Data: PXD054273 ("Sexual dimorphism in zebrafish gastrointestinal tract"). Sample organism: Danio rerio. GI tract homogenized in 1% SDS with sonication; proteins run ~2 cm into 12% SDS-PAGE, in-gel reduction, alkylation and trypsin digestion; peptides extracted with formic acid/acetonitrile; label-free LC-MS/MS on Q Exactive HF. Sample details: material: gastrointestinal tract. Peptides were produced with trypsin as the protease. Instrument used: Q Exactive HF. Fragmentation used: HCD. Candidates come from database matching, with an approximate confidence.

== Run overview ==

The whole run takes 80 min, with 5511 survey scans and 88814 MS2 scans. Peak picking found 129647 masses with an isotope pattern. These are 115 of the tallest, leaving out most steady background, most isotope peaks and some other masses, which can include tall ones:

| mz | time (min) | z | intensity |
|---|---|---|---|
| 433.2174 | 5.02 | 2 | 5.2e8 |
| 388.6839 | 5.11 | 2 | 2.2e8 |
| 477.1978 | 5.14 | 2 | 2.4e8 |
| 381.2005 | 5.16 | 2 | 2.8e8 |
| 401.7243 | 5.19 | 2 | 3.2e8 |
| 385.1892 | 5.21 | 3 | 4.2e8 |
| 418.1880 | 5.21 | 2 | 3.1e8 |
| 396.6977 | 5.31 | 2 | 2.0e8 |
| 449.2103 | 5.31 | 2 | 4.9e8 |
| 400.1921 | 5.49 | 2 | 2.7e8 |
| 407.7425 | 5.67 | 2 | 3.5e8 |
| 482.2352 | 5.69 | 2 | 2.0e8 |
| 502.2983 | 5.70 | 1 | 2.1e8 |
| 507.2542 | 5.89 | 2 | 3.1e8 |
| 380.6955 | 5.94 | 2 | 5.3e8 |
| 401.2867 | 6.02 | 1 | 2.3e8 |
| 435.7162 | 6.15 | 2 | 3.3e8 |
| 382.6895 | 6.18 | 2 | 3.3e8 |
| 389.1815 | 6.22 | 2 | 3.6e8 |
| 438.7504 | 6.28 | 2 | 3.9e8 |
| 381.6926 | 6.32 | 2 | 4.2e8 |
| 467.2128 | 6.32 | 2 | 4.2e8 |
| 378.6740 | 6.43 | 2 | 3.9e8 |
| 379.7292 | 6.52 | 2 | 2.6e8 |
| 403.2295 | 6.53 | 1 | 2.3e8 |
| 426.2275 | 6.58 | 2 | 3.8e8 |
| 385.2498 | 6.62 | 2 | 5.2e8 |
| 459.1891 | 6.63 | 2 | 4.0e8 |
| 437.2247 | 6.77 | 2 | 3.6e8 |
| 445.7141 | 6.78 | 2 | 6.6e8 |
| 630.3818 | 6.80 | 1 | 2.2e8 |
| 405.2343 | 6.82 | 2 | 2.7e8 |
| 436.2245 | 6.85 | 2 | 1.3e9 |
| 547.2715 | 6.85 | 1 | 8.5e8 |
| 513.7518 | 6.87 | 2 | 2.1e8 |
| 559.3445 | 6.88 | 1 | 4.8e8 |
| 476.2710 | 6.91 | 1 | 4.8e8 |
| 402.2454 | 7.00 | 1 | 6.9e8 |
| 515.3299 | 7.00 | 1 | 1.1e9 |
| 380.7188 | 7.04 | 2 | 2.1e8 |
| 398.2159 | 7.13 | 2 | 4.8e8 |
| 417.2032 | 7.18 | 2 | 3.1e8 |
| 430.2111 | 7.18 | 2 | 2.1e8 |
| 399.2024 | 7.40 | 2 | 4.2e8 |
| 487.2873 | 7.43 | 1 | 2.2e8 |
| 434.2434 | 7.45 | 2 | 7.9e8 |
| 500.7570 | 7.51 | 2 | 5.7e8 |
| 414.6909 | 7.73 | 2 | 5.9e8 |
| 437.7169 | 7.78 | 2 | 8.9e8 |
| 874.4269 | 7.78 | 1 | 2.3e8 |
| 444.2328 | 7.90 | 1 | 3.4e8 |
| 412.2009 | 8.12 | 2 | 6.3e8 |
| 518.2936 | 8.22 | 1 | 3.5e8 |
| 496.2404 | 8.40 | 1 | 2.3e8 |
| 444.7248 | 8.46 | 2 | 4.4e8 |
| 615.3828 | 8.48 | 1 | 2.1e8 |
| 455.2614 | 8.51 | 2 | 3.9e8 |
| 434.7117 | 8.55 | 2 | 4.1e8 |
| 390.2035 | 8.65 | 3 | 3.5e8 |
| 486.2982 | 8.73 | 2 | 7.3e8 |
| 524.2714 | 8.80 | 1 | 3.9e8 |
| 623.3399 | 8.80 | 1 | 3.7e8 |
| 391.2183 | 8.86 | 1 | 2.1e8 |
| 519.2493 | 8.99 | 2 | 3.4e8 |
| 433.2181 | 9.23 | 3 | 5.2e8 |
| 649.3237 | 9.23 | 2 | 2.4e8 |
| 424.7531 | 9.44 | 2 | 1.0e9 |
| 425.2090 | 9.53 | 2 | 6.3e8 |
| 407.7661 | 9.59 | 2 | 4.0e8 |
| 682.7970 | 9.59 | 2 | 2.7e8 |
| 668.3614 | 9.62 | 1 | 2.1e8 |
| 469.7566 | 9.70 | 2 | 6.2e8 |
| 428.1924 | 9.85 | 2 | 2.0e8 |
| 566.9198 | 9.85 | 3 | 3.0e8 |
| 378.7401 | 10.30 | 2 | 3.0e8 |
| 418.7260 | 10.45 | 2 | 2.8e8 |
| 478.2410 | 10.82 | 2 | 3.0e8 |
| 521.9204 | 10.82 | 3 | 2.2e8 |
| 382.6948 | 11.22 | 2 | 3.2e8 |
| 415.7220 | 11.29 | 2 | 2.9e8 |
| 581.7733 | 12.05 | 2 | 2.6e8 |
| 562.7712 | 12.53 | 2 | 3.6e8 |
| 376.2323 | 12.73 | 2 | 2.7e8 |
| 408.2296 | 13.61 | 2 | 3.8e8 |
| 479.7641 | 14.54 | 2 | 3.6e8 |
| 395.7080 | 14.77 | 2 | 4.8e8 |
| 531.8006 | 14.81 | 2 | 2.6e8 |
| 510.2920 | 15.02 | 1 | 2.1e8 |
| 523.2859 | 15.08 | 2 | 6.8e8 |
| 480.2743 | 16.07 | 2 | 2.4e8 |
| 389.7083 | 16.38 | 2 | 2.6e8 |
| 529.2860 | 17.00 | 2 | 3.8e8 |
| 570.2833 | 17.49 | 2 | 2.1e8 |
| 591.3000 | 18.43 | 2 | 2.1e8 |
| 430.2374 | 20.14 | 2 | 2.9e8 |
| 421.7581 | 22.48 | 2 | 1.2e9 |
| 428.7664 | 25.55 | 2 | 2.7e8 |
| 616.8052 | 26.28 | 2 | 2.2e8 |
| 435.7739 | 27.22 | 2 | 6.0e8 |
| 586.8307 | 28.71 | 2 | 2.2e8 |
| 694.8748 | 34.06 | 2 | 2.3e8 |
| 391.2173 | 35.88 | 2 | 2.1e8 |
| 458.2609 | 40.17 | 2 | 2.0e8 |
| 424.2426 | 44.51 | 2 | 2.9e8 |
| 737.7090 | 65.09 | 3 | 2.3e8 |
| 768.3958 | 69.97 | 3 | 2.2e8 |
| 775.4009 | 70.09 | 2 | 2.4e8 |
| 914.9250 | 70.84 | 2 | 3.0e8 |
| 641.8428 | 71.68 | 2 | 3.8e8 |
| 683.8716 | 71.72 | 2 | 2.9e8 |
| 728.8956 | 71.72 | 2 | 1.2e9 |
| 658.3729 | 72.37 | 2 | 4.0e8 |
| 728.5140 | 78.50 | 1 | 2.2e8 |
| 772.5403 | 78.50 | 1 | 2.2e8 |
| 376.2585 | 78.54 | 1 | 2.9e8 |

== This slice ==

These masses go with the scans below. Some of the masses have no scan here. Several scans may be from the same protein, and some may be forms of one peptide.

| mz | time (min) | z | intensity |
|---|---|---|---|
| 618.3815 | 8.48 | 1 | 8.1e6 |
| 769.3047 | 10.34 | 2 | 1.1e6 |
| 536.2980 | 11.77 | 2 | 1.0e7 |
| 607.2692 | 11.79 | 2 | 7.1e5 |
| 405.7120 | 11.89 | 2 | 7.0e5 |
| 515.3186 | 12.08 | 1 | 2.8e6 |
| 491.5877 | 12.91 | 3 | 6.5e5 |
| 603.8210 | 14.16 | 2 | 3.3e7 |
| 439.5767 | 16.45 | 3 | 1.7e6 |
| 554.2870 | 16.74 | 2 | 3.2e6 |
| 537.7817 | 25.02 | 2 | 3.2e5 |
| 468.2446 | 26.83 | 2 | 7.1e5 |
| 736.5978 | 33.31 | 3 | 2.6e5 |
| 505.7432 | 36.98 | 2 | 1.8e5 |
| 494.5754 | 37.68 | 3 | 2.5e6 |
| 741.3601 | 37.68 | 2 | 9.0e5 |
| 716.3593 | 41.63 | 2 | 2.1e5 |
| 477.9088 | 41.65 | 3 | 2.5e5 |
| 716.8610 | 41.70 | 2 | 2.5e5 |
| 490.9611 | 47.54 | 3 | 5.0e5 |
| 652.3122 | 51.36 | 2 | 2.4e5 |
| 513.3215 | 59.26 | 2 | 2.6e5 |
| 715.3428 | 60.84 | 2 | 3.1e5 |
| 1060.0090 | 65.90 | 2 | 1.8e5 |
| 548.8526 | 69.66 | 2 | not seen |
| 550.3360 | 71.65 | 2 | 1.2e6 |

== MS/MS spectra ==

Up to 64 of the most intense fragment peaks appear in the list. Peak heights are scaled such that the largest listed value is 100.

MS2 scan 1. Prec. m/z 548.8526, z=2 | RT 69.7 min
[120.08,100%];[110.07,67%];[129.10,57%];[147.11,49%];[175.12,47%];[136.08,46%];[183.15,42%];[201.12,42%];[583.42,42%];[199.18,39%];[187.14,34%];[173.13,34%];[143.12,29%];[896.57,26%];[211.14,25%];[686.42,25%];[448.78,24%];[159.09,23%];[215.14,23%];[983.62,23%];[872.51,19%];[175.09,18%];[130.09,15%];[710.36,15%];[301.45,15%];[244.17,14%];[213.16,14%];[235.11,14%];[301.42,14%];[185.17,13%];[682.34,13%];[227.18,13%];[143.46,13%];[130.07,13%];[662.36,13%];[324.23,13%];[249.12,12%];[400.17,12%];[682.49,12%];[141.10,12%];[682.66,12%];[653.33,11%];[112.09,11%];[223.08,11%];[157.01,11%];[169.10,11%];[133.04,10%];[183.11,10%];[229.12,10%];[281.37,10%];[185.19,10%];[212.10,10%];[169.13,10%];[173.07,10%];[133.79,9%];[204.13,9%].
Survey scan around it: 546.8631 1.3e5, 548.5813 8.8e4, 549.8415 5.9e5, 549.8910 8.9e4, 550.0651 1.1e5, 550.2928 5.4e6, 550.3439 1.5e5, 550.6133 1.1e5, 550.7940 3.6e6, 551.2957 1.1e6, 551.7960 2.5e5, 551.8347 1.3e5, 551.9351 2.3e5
Assignments: y1 +K (147.11), y5 (583.42), y6 +V (682.49), y8 +DV (896.57), y9 +S (983.62), b2 +LS (201.12), y1-H2O (129.10), y1-NH3 (130.09), b2-H2O (183.11), a2 (173.13), internal-PLI (324.23)
Sequence: LSDVVPLILK - high, 85%
From: Tubulin-specific chaperone D (tbcd, A0AC58J3K0)

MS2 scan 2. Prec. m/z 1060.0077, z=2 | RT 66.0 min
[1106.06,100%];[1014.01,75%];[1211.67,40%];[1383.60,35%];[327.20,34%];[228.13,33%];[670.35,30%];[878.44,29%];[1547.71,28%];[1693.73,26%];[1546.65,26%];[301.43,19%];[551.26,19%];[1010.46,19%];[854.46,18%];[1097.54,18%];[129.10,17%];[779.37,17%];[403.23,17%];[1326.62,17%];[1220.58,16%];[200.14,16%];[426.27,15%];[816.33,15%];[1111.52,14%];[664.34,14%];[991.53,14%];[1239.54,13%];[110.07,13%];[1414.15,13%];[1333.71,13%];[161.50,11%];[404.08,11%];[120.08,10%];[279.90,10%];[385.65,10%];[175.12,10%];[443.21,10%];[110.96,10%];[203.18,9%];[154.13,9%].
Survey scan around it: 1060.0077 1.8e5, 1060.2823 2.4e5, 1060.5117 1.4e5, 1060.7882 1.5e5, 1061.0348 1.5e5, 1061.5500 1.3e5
Assignments: y1 +R (175.12), y9 (1010.46), y10 +T (1111.52), y11 +Q (1239.54), y13 +GS (1383.60), y14 +Y (1546.65), y15 +F (1693.73), b2 +NI (228.13), b3 +V (327.20), b4 +V (426.27), a2 (200.14), immonium F (120.08)
Sequence: NIVVFYGSQTGTAEEFSNR - very high, 99%
From: P450 (Cytochrome) oxidoreductase b isoform X1 (porb, A0AC58HA80)

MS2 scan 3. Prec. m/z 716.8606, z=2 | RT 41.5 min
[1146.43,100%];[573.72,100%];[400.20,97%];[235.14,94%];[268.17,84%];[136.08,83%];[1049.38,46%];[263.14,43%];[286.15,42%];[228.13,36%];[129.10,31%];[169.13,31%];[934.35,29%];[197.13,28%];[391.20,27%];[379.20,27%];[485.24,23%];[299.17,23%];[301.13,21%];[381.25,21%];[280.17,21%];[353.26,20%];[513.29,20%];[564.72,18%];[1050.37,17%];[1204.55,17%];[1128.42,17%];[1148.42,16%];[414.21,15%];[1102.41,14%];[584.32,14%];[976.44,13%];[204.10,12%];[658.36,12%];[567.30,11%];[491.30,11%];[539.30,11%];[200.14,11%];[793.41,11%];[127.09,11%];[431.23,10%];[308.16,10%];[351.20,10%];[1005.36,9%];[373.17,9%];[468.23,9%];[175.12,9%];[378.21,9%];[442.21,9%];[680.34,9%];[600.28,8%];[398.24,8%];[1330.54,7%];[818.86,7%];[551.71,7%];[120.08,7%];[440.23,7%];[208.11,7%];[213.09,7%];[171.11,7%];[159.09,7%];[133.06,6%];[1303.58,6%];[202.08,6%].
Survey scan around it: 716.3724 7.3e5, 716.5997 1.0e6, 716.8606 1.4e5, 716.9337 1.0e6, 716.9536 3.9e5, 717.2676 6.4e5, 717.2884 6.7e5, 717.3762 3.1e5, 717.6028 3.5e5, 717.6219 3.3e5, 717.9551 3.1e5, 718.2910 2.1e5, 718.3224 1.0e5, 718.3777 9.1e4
Assignments: y1 +R (175.12), y3 +ES (391.20), y8 (976.44), y10 +DL (1204.55), b7 (793.41), immonium F (120.08), immonium Y (136.08)
Sequence: KVDLSYSFTESR with an M+1 precursor - moderate, 65%
From: Basement membrane-specific heparan sulfate proteoglycan core protein isoform X6 (hspg2, A0A8M9PWW1), if the peptide is right

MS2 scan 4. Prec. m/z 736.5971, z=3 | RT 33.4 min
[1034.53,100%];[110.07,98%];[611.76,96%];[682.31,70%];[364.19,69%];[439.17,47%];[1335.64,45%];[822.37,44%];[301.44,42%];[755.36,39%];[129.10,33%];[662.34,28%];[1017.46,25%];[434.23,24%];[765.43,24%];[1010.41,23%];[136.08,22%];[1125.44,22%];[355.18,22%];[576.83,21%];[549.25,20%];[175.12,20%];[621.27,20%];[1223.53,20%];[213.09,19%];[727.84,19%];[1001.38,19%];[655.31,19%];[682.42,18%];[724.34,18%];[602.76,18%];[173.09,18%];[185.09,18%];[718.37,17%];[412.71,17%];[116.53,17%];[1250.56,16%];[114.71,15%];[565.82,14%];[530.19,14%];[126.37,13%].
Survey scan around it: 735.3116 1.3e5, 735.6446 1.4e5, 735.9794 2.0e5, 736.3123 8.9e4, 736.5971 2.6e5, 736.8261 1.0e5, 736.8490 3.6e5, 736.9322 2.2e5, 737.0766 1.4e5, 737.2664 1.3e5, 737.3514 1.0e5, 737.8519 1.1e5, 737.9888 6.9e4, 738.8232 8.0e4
Assignments: -
Sequence: unassigned

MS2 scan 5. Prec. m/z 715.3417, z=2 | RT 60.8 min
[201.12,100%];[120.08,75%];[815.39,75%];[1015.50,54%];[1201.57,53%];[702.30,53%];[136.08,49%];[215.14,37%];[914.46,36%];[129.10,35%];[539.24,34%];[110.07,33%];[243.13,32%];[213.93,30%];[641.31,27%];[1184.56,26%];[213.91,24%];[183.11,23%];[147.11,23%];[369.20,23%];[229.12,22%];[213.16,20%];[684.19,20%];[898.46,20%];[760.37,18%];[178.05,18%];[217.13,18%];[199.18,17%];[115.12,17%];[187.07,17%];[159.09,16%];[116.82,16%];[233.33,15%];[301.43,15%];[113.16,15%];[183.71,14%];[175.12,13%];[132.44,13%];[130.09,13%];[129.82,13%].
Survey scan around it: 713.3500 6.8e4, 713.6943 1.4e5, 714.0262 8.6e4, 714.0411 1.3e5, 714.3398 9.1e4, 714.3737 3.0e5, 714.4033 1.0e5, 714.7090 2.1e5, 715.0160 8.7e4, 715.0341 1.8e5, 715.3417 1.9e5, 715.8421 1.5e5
Assignments: y1 +R (175.12), y4 +FGC[+57.0215] (539.24), y5 +Y (702.30), y6 +L (815.39), y7 +V (914.46), y8 +T (1015.50), y10 +GE (1201.57), b2 +EV (229.12), a2 (201.12), internal-GE (187.07), internal-VL (213.16), immonium F (120.08), immonium Y (136.08)
Sequence: EVGETVLYFGC[+57.0215]R - very high, 99%
From: P450 (Cytochrome) oxidoreductase b isoform X1 (porb, A0AC58HA80)

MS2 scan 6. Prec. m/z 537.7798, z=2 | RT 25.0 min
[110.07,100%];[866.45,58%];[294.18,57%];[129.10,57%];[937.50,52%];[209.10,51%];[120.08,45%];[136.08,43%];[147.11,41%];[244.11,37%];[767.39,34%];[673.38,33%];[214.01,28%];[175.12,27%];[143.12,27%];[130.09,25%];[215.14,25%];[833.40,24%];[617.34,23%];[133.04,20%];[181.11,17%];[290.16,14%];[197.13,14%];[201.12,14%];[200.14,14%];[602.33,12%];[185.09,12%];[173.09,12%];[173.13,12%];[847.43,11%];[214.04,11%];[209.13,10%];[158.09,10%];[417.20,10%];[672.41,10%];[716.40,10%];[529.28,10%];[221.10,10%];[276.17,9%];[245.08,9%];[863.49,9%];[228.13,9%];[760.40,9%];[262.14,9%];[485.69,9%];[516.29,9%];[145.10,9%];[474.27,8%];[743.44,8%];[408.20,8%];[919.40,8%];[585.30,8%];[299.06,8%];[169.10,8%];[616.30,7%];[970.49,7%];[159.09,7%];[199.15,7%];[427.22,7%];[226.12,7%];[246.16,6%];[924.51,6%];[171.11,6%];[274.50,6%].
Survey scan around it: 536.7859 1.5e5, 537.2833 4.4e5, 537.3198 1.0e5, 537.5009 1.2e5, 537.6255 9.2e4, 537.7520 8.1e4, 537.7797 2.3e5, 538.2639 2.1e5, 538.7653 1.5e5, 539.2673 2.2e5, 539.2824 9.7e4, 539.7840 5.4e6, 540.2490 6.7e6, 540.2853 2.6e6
Assignments: y1 +R (175.12), y2 +T (276.17), y6 (767.39), y7 +V (866.45), y8 +A (937.50), b2 +HA (209.10), y1-NH3 (158.09), b3-H2O (290.16), a2 (181.11), immonium H (110.07), immonium F (120.08), immonium C(cam) (133.04)
Sequence: HAVAC[+57.0215]FLTR - very high, 98%
From: Cryptochrome circadian regulator 3a (cry3a, A0A8M1P943)

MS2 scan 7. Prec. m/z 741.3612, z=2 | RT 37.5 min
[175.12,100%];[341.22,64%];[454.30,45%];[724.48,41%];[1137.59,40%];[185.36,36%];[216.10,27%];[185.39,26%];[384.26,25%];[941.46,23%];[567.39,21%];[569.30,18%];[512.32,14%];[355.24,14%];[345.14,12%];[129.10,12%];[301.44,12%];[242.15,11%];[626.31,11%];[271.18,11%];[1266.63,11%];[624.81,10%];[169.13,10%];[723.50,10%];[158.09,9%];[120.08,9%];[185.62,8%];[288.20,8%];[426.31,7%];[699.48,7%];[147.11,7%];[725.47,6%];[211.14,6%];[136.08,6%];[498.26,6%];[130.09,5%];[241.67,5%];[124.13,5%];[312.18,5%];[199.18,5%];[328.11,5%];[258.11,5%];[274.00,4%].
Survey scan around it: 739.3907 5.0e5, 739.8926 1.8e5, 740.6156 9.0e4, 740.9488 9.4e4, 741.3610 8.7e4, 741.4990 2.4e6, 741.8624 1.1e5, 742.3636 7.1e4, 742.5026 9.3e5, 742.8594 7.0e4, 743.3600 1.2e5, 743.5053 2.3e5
Assignments: y1 +R (175.12), y2 +H (312.18), y3 +W (498.26), y4 +Q (626.31), y7 +SLD (941.46), y9 +PV (1137.59), y9^2 (569.30), y10 +E (1266.63), b2 +SQ (216.10), b3 +E (345.14), y1-NH3 (158.09), y10-H2O^2 (624.81), b3-NH3 (328.11)
Sequence: SQEPVSLDQWHR - very high, 99%
From: Basement membrane-specific heparan sulfate proteoglycan core protein isoform X6 (hspg2, A0A8M9PWW1)

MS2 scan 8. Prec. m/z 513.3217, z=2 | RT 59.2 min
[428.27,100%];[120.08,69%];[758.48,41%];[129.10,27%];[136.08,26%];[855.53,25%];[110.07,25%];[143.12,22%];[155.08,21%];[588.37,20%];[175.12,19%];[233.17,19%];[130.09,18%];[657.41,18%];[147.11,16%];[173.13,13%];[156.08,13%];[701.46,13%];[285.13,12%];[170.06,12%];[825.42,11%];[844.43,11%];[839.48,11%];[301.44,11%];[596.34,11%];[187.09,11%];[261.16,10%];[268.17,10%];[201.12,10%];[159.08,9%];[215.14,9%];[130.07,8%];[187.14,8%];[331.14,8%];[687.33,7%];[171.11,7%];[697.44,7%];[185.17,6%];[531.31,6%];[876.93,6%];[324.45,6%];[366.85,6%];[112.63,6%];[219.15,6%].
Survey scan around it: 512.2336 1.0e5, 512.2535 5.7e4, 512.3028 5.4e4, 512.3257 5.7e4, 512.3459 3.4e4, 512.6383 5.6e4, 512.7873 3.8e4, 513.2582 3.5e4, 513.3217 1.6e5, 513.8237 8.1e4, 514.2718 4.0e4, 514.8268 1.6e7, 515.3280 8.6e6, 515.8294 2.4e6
Assignments: y1 +K (147.11), y6 (588.37), y7 +L (701.46), y8 +G (758.48), y9 +P (855.53), y9^2 (428.27), b2 +GI (171.11), b3 +P (268.17), b7 (596.34), y1-H2O (129.10), y1-NH3 (130.09), a2 (143.12)
Sequence: GIPGLASGIIK - very high, 99%
From: Solute carrier family 12 member 4 (slc12a4, F1QBW2)

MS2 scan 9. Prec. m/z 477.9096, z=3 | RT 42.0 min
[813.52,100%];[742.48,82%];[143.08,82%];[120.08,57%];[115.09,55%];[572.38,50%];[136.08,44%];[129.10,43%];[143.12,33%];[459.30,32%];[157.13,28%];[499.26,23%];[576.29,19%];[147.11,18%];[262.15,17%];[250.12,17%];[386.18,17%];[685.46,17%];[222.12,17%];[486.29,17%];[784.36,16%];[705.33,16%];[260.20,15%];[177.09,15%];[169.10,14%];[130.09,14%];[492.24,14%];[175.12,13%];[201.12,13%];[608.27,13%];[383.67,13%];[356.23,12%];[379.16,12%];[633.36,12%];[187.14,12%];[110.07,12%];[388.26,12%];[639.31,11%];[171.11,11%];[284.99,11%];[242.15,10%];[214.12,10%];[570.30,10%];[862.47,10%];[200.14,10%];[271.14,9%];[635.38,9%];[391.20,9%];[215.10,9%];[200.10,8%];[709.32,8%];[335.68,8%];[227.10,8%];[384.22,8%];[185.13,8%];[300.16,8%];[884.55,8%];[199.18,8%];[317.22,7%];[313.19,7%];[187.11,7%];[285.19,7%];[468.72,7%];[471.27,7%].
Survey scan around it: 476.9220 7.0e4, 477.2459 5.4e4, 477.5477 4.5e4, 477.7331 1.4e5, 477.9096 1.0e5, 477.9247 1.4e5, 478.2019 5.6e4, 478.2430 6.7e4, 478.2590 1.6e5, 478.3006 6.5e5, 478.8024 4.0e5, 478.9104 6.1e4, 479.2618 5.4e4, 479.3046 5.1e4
Assignments: y1 +R (175.12), y2 +S (262.15), y3 +E (391.20), y4 +T (492.24), y5 +F (639.31), y6-NH3 (709.32), immonium F (120.08), immonium Y (136.08)
Sequence: KVDLSYSFTESR - high, 90%
From: Basement membrane-specific heparan sulfate proteoglycan core protein isoform X6 (hspg2, A0A8M9PWW1)

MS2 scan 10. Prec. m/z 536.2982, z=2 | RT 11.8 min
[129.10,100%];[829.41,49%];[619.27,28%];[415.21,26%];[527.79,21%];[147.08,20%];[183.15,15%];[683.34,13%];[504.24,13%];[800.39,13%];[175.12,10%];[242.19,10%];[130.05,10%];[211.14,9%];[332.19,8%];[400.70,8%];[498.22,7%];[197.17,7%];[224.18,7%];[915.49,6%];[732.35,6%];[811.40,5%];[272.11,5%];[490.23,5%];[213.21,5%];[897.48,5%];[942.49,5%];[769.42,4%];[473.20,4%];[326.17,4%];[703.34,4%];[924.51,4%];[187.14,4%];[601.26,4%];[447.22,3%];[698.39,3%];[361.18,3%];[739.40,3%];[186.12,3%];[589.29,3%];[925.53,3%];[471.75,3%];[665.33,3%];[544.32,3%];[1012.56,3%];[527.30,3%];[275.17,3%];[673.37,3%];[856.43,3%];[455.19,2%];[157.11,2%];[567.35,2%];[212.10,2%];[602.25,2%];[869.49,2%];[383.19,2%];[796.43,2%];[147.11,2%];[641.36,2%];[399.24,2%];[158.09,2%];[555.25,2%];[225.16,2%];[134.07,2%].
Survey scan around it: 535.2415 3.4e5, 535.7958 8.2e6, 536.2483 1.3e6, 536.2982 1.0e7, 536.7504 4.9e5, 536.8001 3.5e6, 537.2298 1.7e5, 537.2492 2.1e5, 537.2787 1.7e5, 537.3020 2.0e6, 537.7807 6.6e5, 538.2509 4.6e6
Assignments: y1 +R (175.12), y5 (544.32), y6 +E (673.37), y8 +LE (915.49), b3 +RLE (399.24), b5 +EL (641.36), b6 +G (698.39), b7 +A (769.42), b8 +Q (897.48), y1-H2O (157.11), y1-NH3 (158.09), a8 (869.49), precursor-H2O^2 (527.30), precursor-NH3^2 (527.79)
Sequence: RLEELGAQR - high, 90%
From: P450 (Cytochrome) oxidoreductase b isoform X1 (porb, A0AC58HA80)

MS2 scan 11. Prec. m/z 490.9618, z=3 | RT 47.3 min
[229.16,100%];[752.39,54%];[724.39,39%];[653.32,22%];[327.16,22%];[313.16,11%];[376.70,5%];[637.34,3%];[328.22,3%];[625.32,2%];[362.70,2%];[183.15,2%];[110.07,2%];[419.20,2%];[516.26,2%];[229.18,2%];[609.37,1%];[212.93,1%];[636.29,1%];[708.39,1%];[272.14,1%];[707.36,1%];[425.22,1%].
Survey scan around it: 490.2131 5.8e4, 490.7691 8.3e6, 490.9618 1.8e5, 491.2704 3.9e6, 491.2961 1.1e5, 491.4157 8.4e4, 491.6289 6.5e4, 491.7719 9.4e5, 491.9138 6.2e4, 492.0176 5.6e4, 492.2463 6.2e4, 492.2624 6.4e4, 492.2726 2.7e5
Assignments: -
Sequence: KPAM[+15.9949]VLNTLQVIK - low, 60%
From: Cytochrome P450 2AA12 (cyp2aa12, A0A0R4IQ46), if the peptide is right

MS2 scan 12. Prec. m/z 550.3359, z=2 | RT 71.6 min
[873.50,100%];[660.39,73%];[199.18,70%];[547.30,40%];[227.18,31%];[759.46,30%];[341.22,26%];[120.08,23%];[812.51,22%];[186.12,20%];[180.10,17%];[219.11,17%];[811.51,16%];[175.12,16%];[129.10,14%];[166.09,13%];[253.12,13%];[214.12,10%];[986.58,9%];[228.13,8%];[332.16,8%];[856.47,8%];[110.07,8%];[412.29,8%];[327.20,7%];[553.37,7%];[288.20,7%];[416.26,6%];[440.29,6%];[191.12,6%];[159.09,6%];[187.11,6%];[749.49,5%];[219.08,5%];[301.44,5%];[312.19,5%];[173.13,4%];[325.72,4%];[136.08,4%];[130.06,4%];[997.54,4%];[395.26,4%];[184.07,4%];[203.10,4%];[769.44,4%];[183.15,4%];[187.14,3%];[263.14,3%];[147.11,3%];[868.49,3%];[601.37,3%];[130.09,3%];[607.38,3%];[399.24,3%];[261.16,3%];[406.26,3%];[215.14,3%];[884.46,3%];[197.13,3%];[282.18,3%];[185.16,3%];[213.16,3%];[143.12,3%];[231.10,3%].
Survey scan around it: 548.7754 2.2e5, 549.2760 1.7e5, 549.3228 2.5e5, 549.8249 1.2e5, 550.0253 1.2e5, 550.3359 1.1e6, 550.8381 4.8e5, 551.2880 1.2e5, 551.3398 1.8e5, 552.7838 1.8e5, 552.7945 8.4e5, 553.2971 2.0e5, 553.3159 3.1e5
Assignments: y1 +R (175.12), y2 +L (288.20), y3 +Q (416.26), y4 +M (547.30), y5 +L (660.39), y6 +V (759.46), y7 +N (873.50), y8 +L (986.58), b2 +LL (227.18), b3 +N (341.22), b4 +V (440.29), b5 +L (553.37), y3-NH3 (399.24), y7-NH3 (856.47), a2 (199.18), a4 (412.29), internal-VL-CO (185.16), internal-NV-CO (186.12), internal-VL (213.16), internal-NV (214.12), internal-LN (228.13), internal-LNV (327.20)
Sequence: LLNVLMQLR - very high, 99%
From: SWI/SNF-related matrix-associated actin-dependent regulator of chromatin subfamily A member 5 (smarca5, B8A552)

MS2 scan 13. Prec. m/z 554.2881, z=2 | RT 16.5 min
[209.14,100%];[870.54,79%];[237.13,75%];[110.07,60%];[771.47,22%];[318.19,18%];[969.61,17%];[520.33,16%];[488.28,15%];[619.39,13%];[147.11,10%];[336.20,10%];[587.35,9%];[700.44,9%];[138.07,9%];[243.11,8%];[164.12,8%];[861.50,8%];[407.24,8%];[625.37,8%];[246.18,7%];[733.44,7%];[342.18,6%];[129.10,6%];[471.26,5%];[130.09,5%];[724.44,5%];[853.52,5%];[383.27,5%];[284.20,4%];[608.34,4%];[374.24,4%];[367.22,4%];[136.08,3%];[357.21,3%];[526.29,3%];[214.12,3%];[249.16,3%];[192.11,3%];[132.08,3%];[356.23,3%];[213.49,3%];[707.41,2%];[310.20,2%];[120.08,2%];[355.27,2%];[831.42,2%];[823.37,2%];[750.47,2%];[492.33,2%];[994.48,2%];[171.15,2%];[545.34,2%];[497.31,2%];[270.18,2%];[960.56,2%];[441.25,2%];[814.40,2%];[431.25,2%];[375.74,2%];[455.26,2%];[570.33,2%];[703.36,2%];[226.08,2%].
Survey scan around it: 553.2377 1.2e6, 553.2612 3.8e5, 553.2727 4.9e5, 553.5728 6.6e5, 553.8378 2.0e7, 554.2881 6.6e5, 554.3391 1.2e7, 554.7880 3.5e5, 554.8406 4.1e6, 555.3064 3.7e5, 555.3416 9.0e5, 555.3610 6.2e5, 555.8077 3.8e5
Assignments: y1 +K (147.11), y6 (703.36), y7 +Q (831.42), y8 +Y (994.48), y1-H2O (129.10), y1-NH3 (130.09), y7-NH3 (814.40), a2 (249.16), immonium Y (136.08)
Sequence: IYQNAEELK - high, 90%
From: Cytochrome P450 2AA12 (cyp2aa12, A0A0R4IQ46)

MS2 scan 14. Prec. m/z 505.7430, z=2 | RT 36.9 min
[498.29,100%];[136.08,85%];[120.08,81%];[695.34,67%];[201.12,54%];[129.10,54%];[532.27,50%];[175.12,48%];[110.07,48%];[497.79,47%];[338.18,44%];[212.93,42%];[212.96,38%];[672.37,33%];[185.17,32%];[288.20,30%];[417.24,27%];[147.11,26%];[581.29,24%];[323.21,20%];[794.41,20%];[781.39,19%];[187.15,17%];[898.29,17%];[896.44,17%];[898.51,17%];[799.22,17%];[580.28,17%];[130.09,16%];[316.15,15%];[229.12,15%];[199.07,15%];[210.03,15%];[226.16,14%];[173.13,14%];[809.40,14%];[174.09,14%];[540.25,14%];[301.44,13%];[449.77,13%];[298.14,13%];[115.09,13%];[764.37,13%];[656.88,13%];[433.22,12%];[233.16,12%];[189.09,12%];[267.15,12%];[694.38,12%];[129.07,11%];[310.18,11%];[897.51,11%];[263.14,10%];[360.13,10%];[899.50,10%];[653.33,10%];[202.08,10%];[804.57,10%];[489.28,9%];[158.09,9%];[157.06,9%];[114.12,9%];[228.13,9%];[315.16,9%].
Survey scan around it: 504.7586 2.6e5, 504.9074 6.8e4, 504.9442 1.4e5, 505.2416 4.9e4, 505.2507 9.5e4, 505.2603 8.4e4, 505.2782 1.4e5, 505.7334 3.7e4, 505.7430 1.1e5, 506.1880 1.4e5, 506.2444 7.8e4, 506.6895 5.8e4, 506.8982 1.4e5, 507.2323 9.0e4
Assignments: y1 +R (175.12), y2 +L (288.20), y3 +E (417.24), y4 +D (532.27), y5 +Y (695.34), y6 +V (794.41), b3 +ESV (316.15), y1-NH3 (158.09), b2-H2O (199.07), b3-H2O (298.14), a2 (189.09), immonium Y (136.08)
Sequence: ESVYDELR - very high, 99%
From: SWI/SNF-related matrix-associated actin-dependent regulator of chromatin subfamily A member 5 (smarca5, B8A552)

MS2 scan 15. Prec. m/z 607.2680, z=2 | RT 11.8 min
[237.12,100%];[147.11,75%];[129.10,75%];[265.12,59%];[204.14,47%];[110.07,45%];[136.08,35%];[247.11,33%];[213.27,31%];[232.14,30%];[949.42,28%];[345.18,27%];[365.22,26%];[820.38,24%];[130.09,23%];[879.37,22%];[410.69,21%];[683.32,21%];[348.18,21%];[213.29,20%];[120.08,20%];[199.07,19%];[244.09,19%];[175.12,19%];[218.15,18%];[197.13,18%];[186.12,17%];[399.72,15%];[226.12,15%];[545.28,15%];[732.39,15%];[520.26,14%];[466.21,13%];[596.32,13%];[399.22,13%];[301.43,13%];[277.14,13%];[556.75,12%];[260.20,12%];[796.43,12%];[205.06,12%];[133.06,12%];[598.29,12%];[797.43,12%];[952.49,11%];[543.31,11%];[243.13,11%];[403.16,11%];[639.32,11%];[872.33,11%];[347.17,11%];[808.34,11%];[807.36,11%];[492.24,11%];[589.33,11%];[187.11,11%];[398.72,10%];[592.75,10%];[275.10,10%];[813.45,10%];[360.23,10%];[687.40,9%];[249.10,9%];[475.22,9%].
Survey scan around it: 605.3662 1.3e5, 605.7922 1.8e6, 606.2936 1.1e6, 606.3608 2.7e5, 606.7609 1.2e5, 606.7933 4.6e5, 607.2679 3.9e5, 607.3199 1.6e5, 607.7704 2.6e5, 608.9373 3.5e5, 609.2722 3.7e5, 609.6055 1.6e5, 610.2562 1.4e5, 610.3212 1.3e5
Assignments: y1 +K (147.11), y2 +G (204.14), y5 +NAM (520.26), y6 +Y (683.32), y7 +H (820.38), y7^2 (410.69), y8 +E (949.42), y8^2 (475.22), y9^2 +Y (556.75), b2 +TY (265.12), b7 (879.37), y1-H2O (129.10), y1-NH3 (130.09), y2-H2O (186.12), y2-NH3 (187.11), y8-H2O^2 (466.21), b2-H2O (247.11), a2 (237.12), immonium H (110.07), immonium Y (136.08)
Sequence: TYEHYNAMGK - very high, 99%
From: P450 (Cytochrome) oxidoreductase b isoform X1 (porb, A0AC58HA80)

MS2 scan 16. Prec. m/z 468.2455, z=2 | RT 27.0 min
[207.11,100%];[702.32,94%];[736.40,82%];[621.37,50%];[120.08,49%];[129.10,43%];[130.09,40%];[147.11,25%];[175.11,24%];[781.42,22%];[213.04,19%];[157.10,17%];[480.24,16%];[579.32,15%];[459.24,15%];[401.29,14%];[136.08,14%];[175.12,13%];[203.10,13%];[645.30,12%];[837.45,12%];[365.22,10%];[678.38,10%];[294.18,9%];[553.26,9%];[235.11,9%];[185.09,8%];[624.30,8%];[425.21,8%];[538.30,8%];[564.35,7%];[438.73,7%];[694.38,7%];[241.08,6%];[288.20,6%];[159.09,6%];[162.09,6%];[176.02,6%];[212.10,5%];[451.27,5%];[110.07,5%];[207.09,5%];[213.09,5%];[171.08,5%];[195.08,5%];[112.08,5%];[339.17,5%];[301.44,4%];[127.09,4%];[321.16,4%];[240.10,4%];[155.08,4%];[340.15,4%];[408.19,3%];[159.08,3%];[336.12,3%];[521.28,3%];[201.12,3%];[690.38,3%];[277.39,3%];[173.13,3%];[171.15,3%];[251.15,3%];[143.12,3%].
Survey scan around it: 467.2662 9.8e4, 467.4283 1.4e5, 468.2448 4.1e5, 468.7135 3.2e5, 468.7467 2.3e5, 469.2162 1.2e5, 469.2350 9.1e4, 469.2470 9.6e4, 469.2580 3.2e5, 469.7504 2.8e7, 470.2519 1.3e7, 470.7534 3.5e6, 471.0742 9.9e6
Assignments: y1 +K (147.11), y2 +F (294.18), y3 +A (365.22), y4 +D (480.24), y5 +V (579.32), y6 +V (678.38), y1-H2O (129.10), y1-NH3 (130.09), b2-H2O (240.10), b2-NH3 (241.08), b3-H2O (339.17), b3-NH3 (340.15), b5-H2O (553.26), b6-H2O (624.30), precursor-H2O^2 (459.24), immonium F (120.08)
Sequence: QEVVDAFK - very high, 99%
From: Aflatoxin B1 aldehyde reductase member 3 (akr7a3, Q6DHD5)

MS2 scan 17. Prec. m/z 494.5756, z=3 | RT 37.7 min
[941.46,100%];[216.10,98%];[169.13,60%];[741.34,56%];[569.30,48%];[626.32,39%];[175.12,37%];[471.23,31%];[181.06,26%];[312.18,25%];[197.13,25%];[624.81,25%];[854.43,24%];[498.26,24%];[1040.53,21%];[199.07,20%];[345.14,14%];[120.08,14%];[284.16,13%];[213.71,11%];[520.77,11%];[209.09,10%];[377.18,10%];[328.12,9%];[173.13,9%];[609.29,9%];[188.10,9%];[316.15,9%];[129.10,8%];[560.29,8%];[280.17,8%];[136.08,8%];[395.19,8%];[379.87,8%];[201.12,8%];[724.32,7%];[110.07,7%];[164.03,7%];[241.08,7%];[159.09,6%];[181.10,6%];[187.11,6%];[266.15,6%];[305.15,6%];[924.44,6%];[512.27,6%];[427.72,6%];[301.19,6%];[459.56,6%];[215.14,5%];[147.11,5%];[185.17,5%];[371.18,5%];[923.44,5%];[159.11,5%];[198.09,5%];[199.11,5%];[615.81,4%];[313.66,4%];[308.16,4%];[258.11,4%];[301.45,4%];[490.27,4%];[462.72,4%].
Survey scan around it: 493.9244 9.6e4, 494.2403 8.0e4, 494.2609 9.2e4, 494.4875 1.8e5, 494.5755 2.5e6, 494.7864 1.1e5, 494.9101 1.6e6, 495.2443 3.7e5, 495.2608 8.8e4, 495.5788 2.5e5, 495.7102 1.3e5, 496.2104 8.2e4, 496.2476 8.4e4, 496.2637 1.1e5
The same neutral mass as scan 7, in a different charge state and at about the same time. Shared peaks include scan 7's b2, b3, y1, y2, y3, y4, y7 and y9^2.
Assignments: y1 +R (175.12), y2 +H (312.18), y3 +W (498.26), y4 +Q (626.32), y4^2 (313.66), y5 +D (741.34), y5^2 (371.18), y6 +L (854.43), y6^2 (427.72), y7 +S (941.46), y7^2 (471.23), y8 +V (1040.53), y8^2 (520.77), y9^2 +P (569.30), y9^3 (379.87), b2 +SQ (216.10), b3 +E (345.14), y4-NH3 (609.29), y4-NH3^2 (305.15), y5-NH3 (724.32), y7-H2O (923.44), y7-NH3 (924.44), y7-NH3^2 (462.72), y9-H2O^2 (560.29), y10-H2O^2 (624.81), b2-H2O (198.09), b2-NH3 (199.07), b3-NH3 (328.12), a2 (188.10), internal-VS-CO (159.11), internal-PV-CO (169.13), internal-SL-CO (173.13), internal-VS (187.11), internal-PV (197.13), internal-SL (201.12), internal-QE (258.11), internal-PVS-H2O (266.15), internal-PVS (284.16), internal-SLD (316.15), internal-PVSLD (512.27), immonium H (110.07), immonium W (159.09)
Sequence: SQEPVSLDQWHR - very high, 99%
From: Basement membrane-specific heparan sulfate proteoglycan core protein isoform X6 (hspg2, A0A8M9PWW1)

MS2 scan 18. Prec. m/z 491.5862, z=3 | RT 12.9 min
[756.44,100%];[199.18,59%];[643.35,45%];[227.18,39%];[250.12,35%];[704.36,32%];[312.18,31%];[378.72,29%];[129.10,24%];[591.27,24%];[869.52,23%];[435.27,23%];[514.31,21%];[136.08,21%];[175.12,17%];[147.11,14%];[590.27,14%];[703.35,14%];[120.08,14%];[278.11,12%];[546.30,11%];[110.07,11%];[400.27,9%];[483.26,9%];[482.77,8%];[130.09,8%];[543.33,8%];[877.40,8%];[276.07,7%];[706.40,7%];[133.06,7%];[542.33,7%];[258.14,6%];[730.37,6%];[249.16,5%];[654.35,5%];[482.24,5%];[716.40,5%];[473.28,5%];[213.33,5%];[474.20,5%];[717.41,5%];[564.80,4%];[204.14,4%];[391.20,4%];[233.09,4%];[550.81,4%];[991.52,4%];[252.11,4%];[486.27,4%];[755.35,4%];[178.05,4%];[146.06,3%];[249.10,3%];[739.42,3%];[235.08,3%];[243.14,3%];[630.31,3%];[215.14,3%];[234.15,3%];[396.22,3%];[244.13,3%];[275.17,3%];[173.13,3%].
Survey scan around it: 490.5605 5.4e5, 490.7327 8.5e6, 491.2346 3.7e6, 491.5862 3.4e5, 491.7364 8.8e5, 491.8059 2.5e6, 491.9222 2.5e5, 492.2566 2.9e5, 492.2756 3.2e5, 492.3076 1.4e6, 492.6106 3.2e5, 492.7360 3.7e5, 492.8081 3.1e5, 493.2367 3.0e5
Assignments: y1 +K (147.11), y2 +Q (275.17), y7 (716.40), y9 +FQ (991.52), y10^2 +H (564.80), b2 +KE (258.14), b4 +SH (482.24), y1-H2O (129.10), y1-NH3 (130.09), b11-NH3^2 (591.27), immonium H (110.07), immonium F (120.08)
Sequence: KESHFQGIDGVQK - moderate, 65%
From: Aflatoxin B1 aldehyde reductase member 3 (akr7a3, Q6DHD5), if the peptide is right

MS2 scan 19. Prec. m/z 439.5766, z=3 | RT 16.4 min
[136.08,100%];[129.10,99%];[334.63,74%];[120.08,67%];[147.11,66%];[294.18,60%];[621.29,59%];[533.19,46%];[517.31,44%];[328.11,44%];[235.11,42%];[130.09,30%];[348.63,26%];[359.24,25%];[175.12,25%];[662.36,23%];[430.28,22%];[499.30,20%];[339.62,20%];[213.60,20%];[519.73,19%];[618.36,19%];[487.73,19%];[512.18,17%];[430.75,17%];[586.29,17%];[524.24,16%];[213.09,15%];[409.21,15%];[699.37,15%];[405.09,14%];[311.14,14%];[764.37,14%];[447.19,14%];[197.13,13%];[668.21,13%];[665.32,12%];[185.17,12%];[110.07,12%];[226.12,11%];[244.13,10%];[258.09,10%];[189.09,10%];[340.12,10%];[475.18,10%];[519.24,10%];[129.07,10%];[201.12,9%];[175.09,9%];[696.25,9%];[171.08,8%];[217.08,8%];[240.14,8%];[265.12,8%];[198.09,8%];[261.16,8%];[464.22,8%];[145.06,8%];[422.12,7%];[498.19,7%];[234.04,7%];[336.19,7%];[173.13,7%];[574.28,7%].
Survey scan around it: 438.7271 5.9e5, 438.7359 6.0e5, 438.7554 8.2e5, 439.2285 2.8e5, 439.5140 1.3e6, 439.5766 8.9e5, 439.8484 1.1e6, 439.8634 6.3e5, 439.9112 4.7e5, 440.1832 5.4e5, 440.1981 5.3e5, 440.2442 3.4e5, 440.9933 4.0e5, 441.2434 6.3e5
Assignments: y1 +R (175.12), y3 +AI (359.24), y4 +A (430.28), y5 +S (517.31), y6 +T (618.36), b2 +GS (145.06), b6 (586.29), b7 +L (699.37), y5-H2O (499.30)
Sequence: GSEKPSLTSAAIR - high, 90%
From: Aflatoxin B1 aldehyde reductase member 3 (akr7a3, Q6DHD5)

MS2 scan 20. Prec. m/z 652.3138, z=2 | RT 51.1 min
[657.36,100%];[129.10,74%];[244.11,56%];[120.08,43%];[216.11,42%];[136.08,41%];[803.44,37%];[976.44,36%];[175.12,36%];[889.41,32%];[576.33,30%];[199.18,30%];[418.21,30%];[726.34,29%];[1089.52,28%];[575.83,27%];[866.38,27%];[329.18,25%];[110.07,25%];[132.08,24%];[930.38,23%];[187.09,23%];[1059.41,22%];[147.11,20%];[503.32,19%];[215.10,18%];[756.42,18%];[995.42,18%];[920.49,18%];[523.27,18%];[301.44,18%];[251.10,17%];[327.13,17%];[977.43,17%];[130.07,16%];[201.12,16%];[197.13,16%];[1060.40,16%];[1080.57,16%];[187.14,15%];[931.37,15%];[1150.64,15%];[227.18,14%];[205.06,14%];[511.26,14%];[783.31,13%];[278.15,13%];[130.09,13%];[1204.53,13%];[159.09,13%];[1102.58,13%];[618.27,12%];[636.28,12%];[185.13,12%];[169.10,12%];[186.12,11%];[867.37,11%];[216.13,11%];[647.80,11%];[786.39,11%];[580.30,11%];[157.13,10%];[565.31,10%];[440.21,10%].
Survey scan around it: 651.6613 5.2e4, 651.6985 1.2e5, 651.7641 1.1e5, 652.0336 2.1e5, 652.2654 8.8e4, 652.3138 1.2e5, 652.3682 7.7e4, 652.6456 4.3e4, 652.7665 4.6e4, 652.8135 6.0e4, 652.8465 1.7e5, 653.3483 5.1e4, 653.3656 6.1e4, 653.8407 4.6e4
Assignments: y1 +R (175.12), y6 (726.34), y7 +Y (889.41), y8 +S (976.44), y9 +L (1089.52), b2 +VD (215.10), immonium F (120.08), immonium Y (136.08)
Sequence: VDLSYSFTESR - very high, 99%
From: Basement membrane-specific heparan sulfate proteoglycan core protein isoform X6 (hspg2, A0A8M9PWW1)

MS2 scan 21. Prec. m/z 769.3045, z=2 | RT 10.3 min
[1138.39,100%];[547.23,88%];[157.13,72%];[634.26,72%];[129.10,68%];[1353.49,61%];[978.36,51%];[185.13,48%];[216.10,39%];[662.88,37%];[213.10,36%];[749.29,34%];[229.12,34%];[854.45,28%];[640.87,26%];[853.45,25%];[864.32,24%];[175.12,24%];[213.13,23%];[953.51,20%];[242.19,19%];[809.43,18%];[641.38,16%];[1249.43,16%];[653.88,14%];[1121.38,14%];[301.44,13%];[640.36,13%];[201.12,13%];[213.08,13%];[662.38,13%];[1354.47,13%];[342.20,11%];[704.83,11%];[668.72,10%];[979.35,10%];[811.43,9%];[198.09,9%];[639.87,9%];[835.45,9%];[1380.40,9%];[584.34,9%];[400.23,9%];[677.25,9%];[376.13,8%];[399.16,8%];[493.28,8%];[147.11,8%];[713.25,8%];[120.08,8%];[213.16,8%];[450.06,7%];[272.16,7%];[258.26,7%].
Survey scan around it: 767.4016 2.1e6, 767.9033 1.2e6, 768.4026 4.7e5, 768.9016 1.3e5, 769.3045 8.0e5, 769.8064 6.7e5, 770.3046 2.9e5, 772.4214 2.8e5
Assignments: y1 +R (175.12), y4 +PC[+57.0215]D (547.23), y5 +S (634.26), y6 +D (749.29), y7 +D (864.32), y8 +N (978.36), y9 +C[+57.0215] (1138.39), y11 +SQ (1353.49), y11^2 (677.25), b2 +AI (185.13), b3 +S (272.16), b4 +Q (400.23), y9-NH3 (1121.38), y10-NH3 (1249.43), y11-NH3^2 (668.72), a2 (157.13), internal-SQ-H2O (198.09), internal-IS (201.12), internal-SQ (216.10), internal-SQC[+57.0215] (376.13)
Sequence: AISQC[+57.0215]NDDSPC[+57.0215]DR - very high, 99%
From: Basement membrane-specific heparan sulfate proteoglycan core protein isoform X6 (hspg2, A0A8M9PWW1)

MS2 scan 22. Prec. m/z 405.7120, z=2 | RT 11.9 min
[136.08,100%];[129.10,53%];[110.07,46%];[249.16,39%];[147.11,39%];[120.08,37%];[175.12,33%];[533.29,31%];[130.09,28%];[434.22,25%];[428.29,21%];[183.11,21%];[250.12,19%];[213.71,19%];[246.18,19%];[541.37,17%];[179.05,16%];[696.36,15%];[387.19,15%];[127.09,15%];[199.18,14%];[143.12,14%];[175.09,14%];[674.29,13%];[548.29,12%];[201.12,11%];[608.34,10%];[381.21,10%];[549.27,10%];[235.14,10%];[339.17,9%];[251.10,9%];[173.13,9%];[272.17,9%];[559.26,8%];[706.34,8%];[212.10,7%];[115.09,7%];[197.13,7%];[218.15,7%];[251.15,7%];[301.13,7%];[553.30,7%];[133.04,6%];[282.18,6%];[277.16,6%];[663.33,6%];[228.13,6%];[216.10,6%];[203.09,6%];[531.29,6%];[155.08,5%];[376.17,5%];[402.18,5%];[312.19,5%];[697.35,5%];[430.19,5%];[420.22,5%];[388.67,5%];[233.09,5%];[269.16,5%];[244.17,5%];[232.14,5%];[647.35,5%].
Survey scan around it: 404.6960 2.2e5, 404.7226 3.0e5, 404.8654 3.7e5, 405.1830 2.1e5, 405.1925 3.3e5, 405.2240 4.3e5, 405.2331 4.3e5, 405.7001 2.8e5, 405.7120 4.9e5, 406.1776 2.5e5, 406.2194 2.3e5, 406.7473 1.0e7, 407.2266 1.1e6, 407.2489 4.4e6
Assignments: -
Sequence: unknown

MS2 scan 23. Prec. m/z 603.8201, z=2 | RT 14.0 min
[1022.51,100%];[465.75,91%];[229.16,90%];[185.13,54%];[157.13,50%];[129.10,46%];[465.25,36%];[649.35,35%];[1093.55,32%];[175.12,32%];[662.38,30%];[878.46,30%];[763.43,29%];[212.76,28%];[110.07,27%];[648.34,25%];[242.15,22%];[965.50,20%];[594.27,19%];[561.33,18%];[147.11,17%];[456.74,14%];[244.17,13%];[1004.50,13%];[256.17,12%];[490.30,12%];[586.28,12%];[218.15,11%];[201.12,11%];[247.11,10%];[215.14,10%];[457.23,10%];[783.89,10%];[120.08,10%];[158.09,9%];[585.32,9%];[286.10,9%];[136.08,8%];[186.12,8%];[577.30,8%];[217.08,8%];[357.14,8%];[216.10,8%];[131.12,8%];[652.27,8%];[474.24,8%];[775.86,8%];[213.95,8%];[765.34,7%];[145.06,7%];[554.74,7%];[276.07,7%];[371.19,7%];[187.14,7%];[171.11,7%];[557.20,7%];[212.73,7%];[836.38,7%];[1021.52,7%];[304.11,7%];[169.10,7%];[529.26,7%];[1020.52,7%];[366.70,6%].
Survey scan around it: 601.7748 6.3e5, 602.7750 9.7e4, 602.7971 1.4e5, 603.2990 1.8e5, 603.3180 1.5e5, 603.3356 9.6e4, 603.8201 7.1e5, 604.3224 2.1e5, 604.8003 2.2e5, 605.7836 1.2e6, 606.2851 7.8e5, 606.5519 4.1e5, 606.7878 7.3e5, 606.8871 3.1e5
Assignments: y1 +R (175.12), y4 +TTI (490.30), y5 +A (561.33), y6 +T (662.38), y7 +T (763.43), y8 +D (878.46), y9 +S (965.50), y10 +G (1022.51), y11 +A (1093.55), b2 +LA (185.13), b3 +G (242.15), y1-NH3 (158.09), y9-H2O^2 (474.24), y10-H2O (1004.50), a2 (157.13), internal-AGS (216.10), internal-SDT-H2O (286.10), internal-SDT (304.11)
Sequence: LAGSDTTATTIR - very high, 99%
From: Cytochrome P450 2AA12 (cyp2aa12, A0A0R4IQ46)

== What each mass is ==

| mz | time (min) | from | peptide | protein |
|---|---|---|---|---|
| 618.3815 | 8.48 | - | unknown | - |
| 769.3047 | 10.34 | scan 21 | AISQC[+57.0215]NDDSPC[+57.0215]DR | hspg2 |
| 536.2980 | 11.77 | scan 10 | RLEELGAQR | porb |
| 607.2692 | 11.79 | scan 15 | TYEHYNAMGK | porb |
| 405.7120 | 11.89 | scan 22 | unknown | - |
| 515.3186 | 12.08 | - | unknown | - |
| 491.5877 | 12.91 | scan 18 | KESHFQGIDGVQK (uncertain) | akr7a3, if the peptide is right |
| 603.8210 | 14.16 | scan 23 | LAGSDTTATTIR | cyp2aa12 |
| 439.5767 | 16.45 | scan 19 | GSEKPSLTSAAIR | akr7a3 |
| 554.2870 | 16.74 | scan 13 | IYQNAEELK | cyp2aa12 |
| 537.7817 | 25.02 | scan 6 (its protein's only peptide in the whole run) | HAVAC[+57.0215]FLTR | cry3a (rests on one peptide) |
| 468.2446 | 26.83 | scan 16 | QEVVDAFK | akr7a3 |
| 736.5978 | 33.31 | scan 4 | unknown | - |
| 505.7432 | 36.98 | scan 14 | ESVYDELR | smarca5 |
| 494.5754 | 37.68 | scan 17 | SQEPVSLDQWHR | hspg2 |
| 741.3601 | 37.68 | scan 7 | SQEPVSLDQWHR | hspg2 |
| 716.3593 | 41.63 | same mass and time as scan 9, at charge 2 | KVDLSYSFTESR | hspg2 |
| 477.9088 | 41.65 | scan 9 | KVDLSYSFTESR | hspg2 |
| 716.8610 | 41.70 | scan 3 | KVDLSYSFTESR with an M+1 precursor (uncertain) | hspg2, if the peptide is right |
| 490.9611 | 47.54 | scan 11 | KPAM[+15.9949]VLNTLQVIK (uncertain) | cyp2aa12, if the peptide is right |
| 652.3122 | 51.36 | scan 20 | VDLSYSFTESR | hspg2 |
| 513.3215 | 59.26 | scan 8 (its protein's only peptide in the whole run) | GIPGLASGIIK | slc12a4 (rests on one peptide) |
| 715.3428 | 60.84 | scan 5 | EVGETVLYFGC[+57.0215]R | porb |
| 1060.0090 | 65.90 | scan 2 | NIVVFYGSQTGTAEEFSNR | porb |
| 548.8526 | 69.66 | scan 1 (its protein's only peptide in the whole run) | LSDVVPLILK | tbcd (rests on one peptide) |
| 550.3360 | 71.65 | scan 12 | LLNVLMQLR | smarca5 |

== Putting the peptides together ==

- Scans 2, 5, 10 and 15: 4 peptides of P450 (Cytochrome) oxidoreductase b isoform X1 (porb, A0AC58HA80). These scans cover residues 73-91, 171-180, 185-193 and 549-560 of its 671 residues.
- Scans 7, 9, 17, 20 and 21: 4 peptides of Basement membrane-specific heparan sulfate proteoglycan core protein isoform X6 (hspg2, A0A8M9PWW1). These scans cover residues 3288-3299 and 3370-3394 of its 3691 residues. Scan 3 may belong here too.
- Scans 12 and 14: 2 peptides of SWI/SNF-related matrix-associated actin-dependent regulator of chromatin subfamily A member 5 (smarca5, B8A552). These scans cover residues 429-437 and 949-956 of its 1035 residues.
- Scans 13 and 23: 2 peptides of Cytochrome P450 2AA12 (cyp2aa12, A0A0R4IQ46). These scans cover residues 241-249 and 304-315 of its 501 residues. Scan 11 may belong here too.
- Scans 16 and 19: 2 peptides of Aflatoxin B1 aldehyde reductase member 3 (akr7a3, Q6DHD5). These scans cover residues 249-261 and 301-308 of its 323 residues. Scan 18 may belong here too.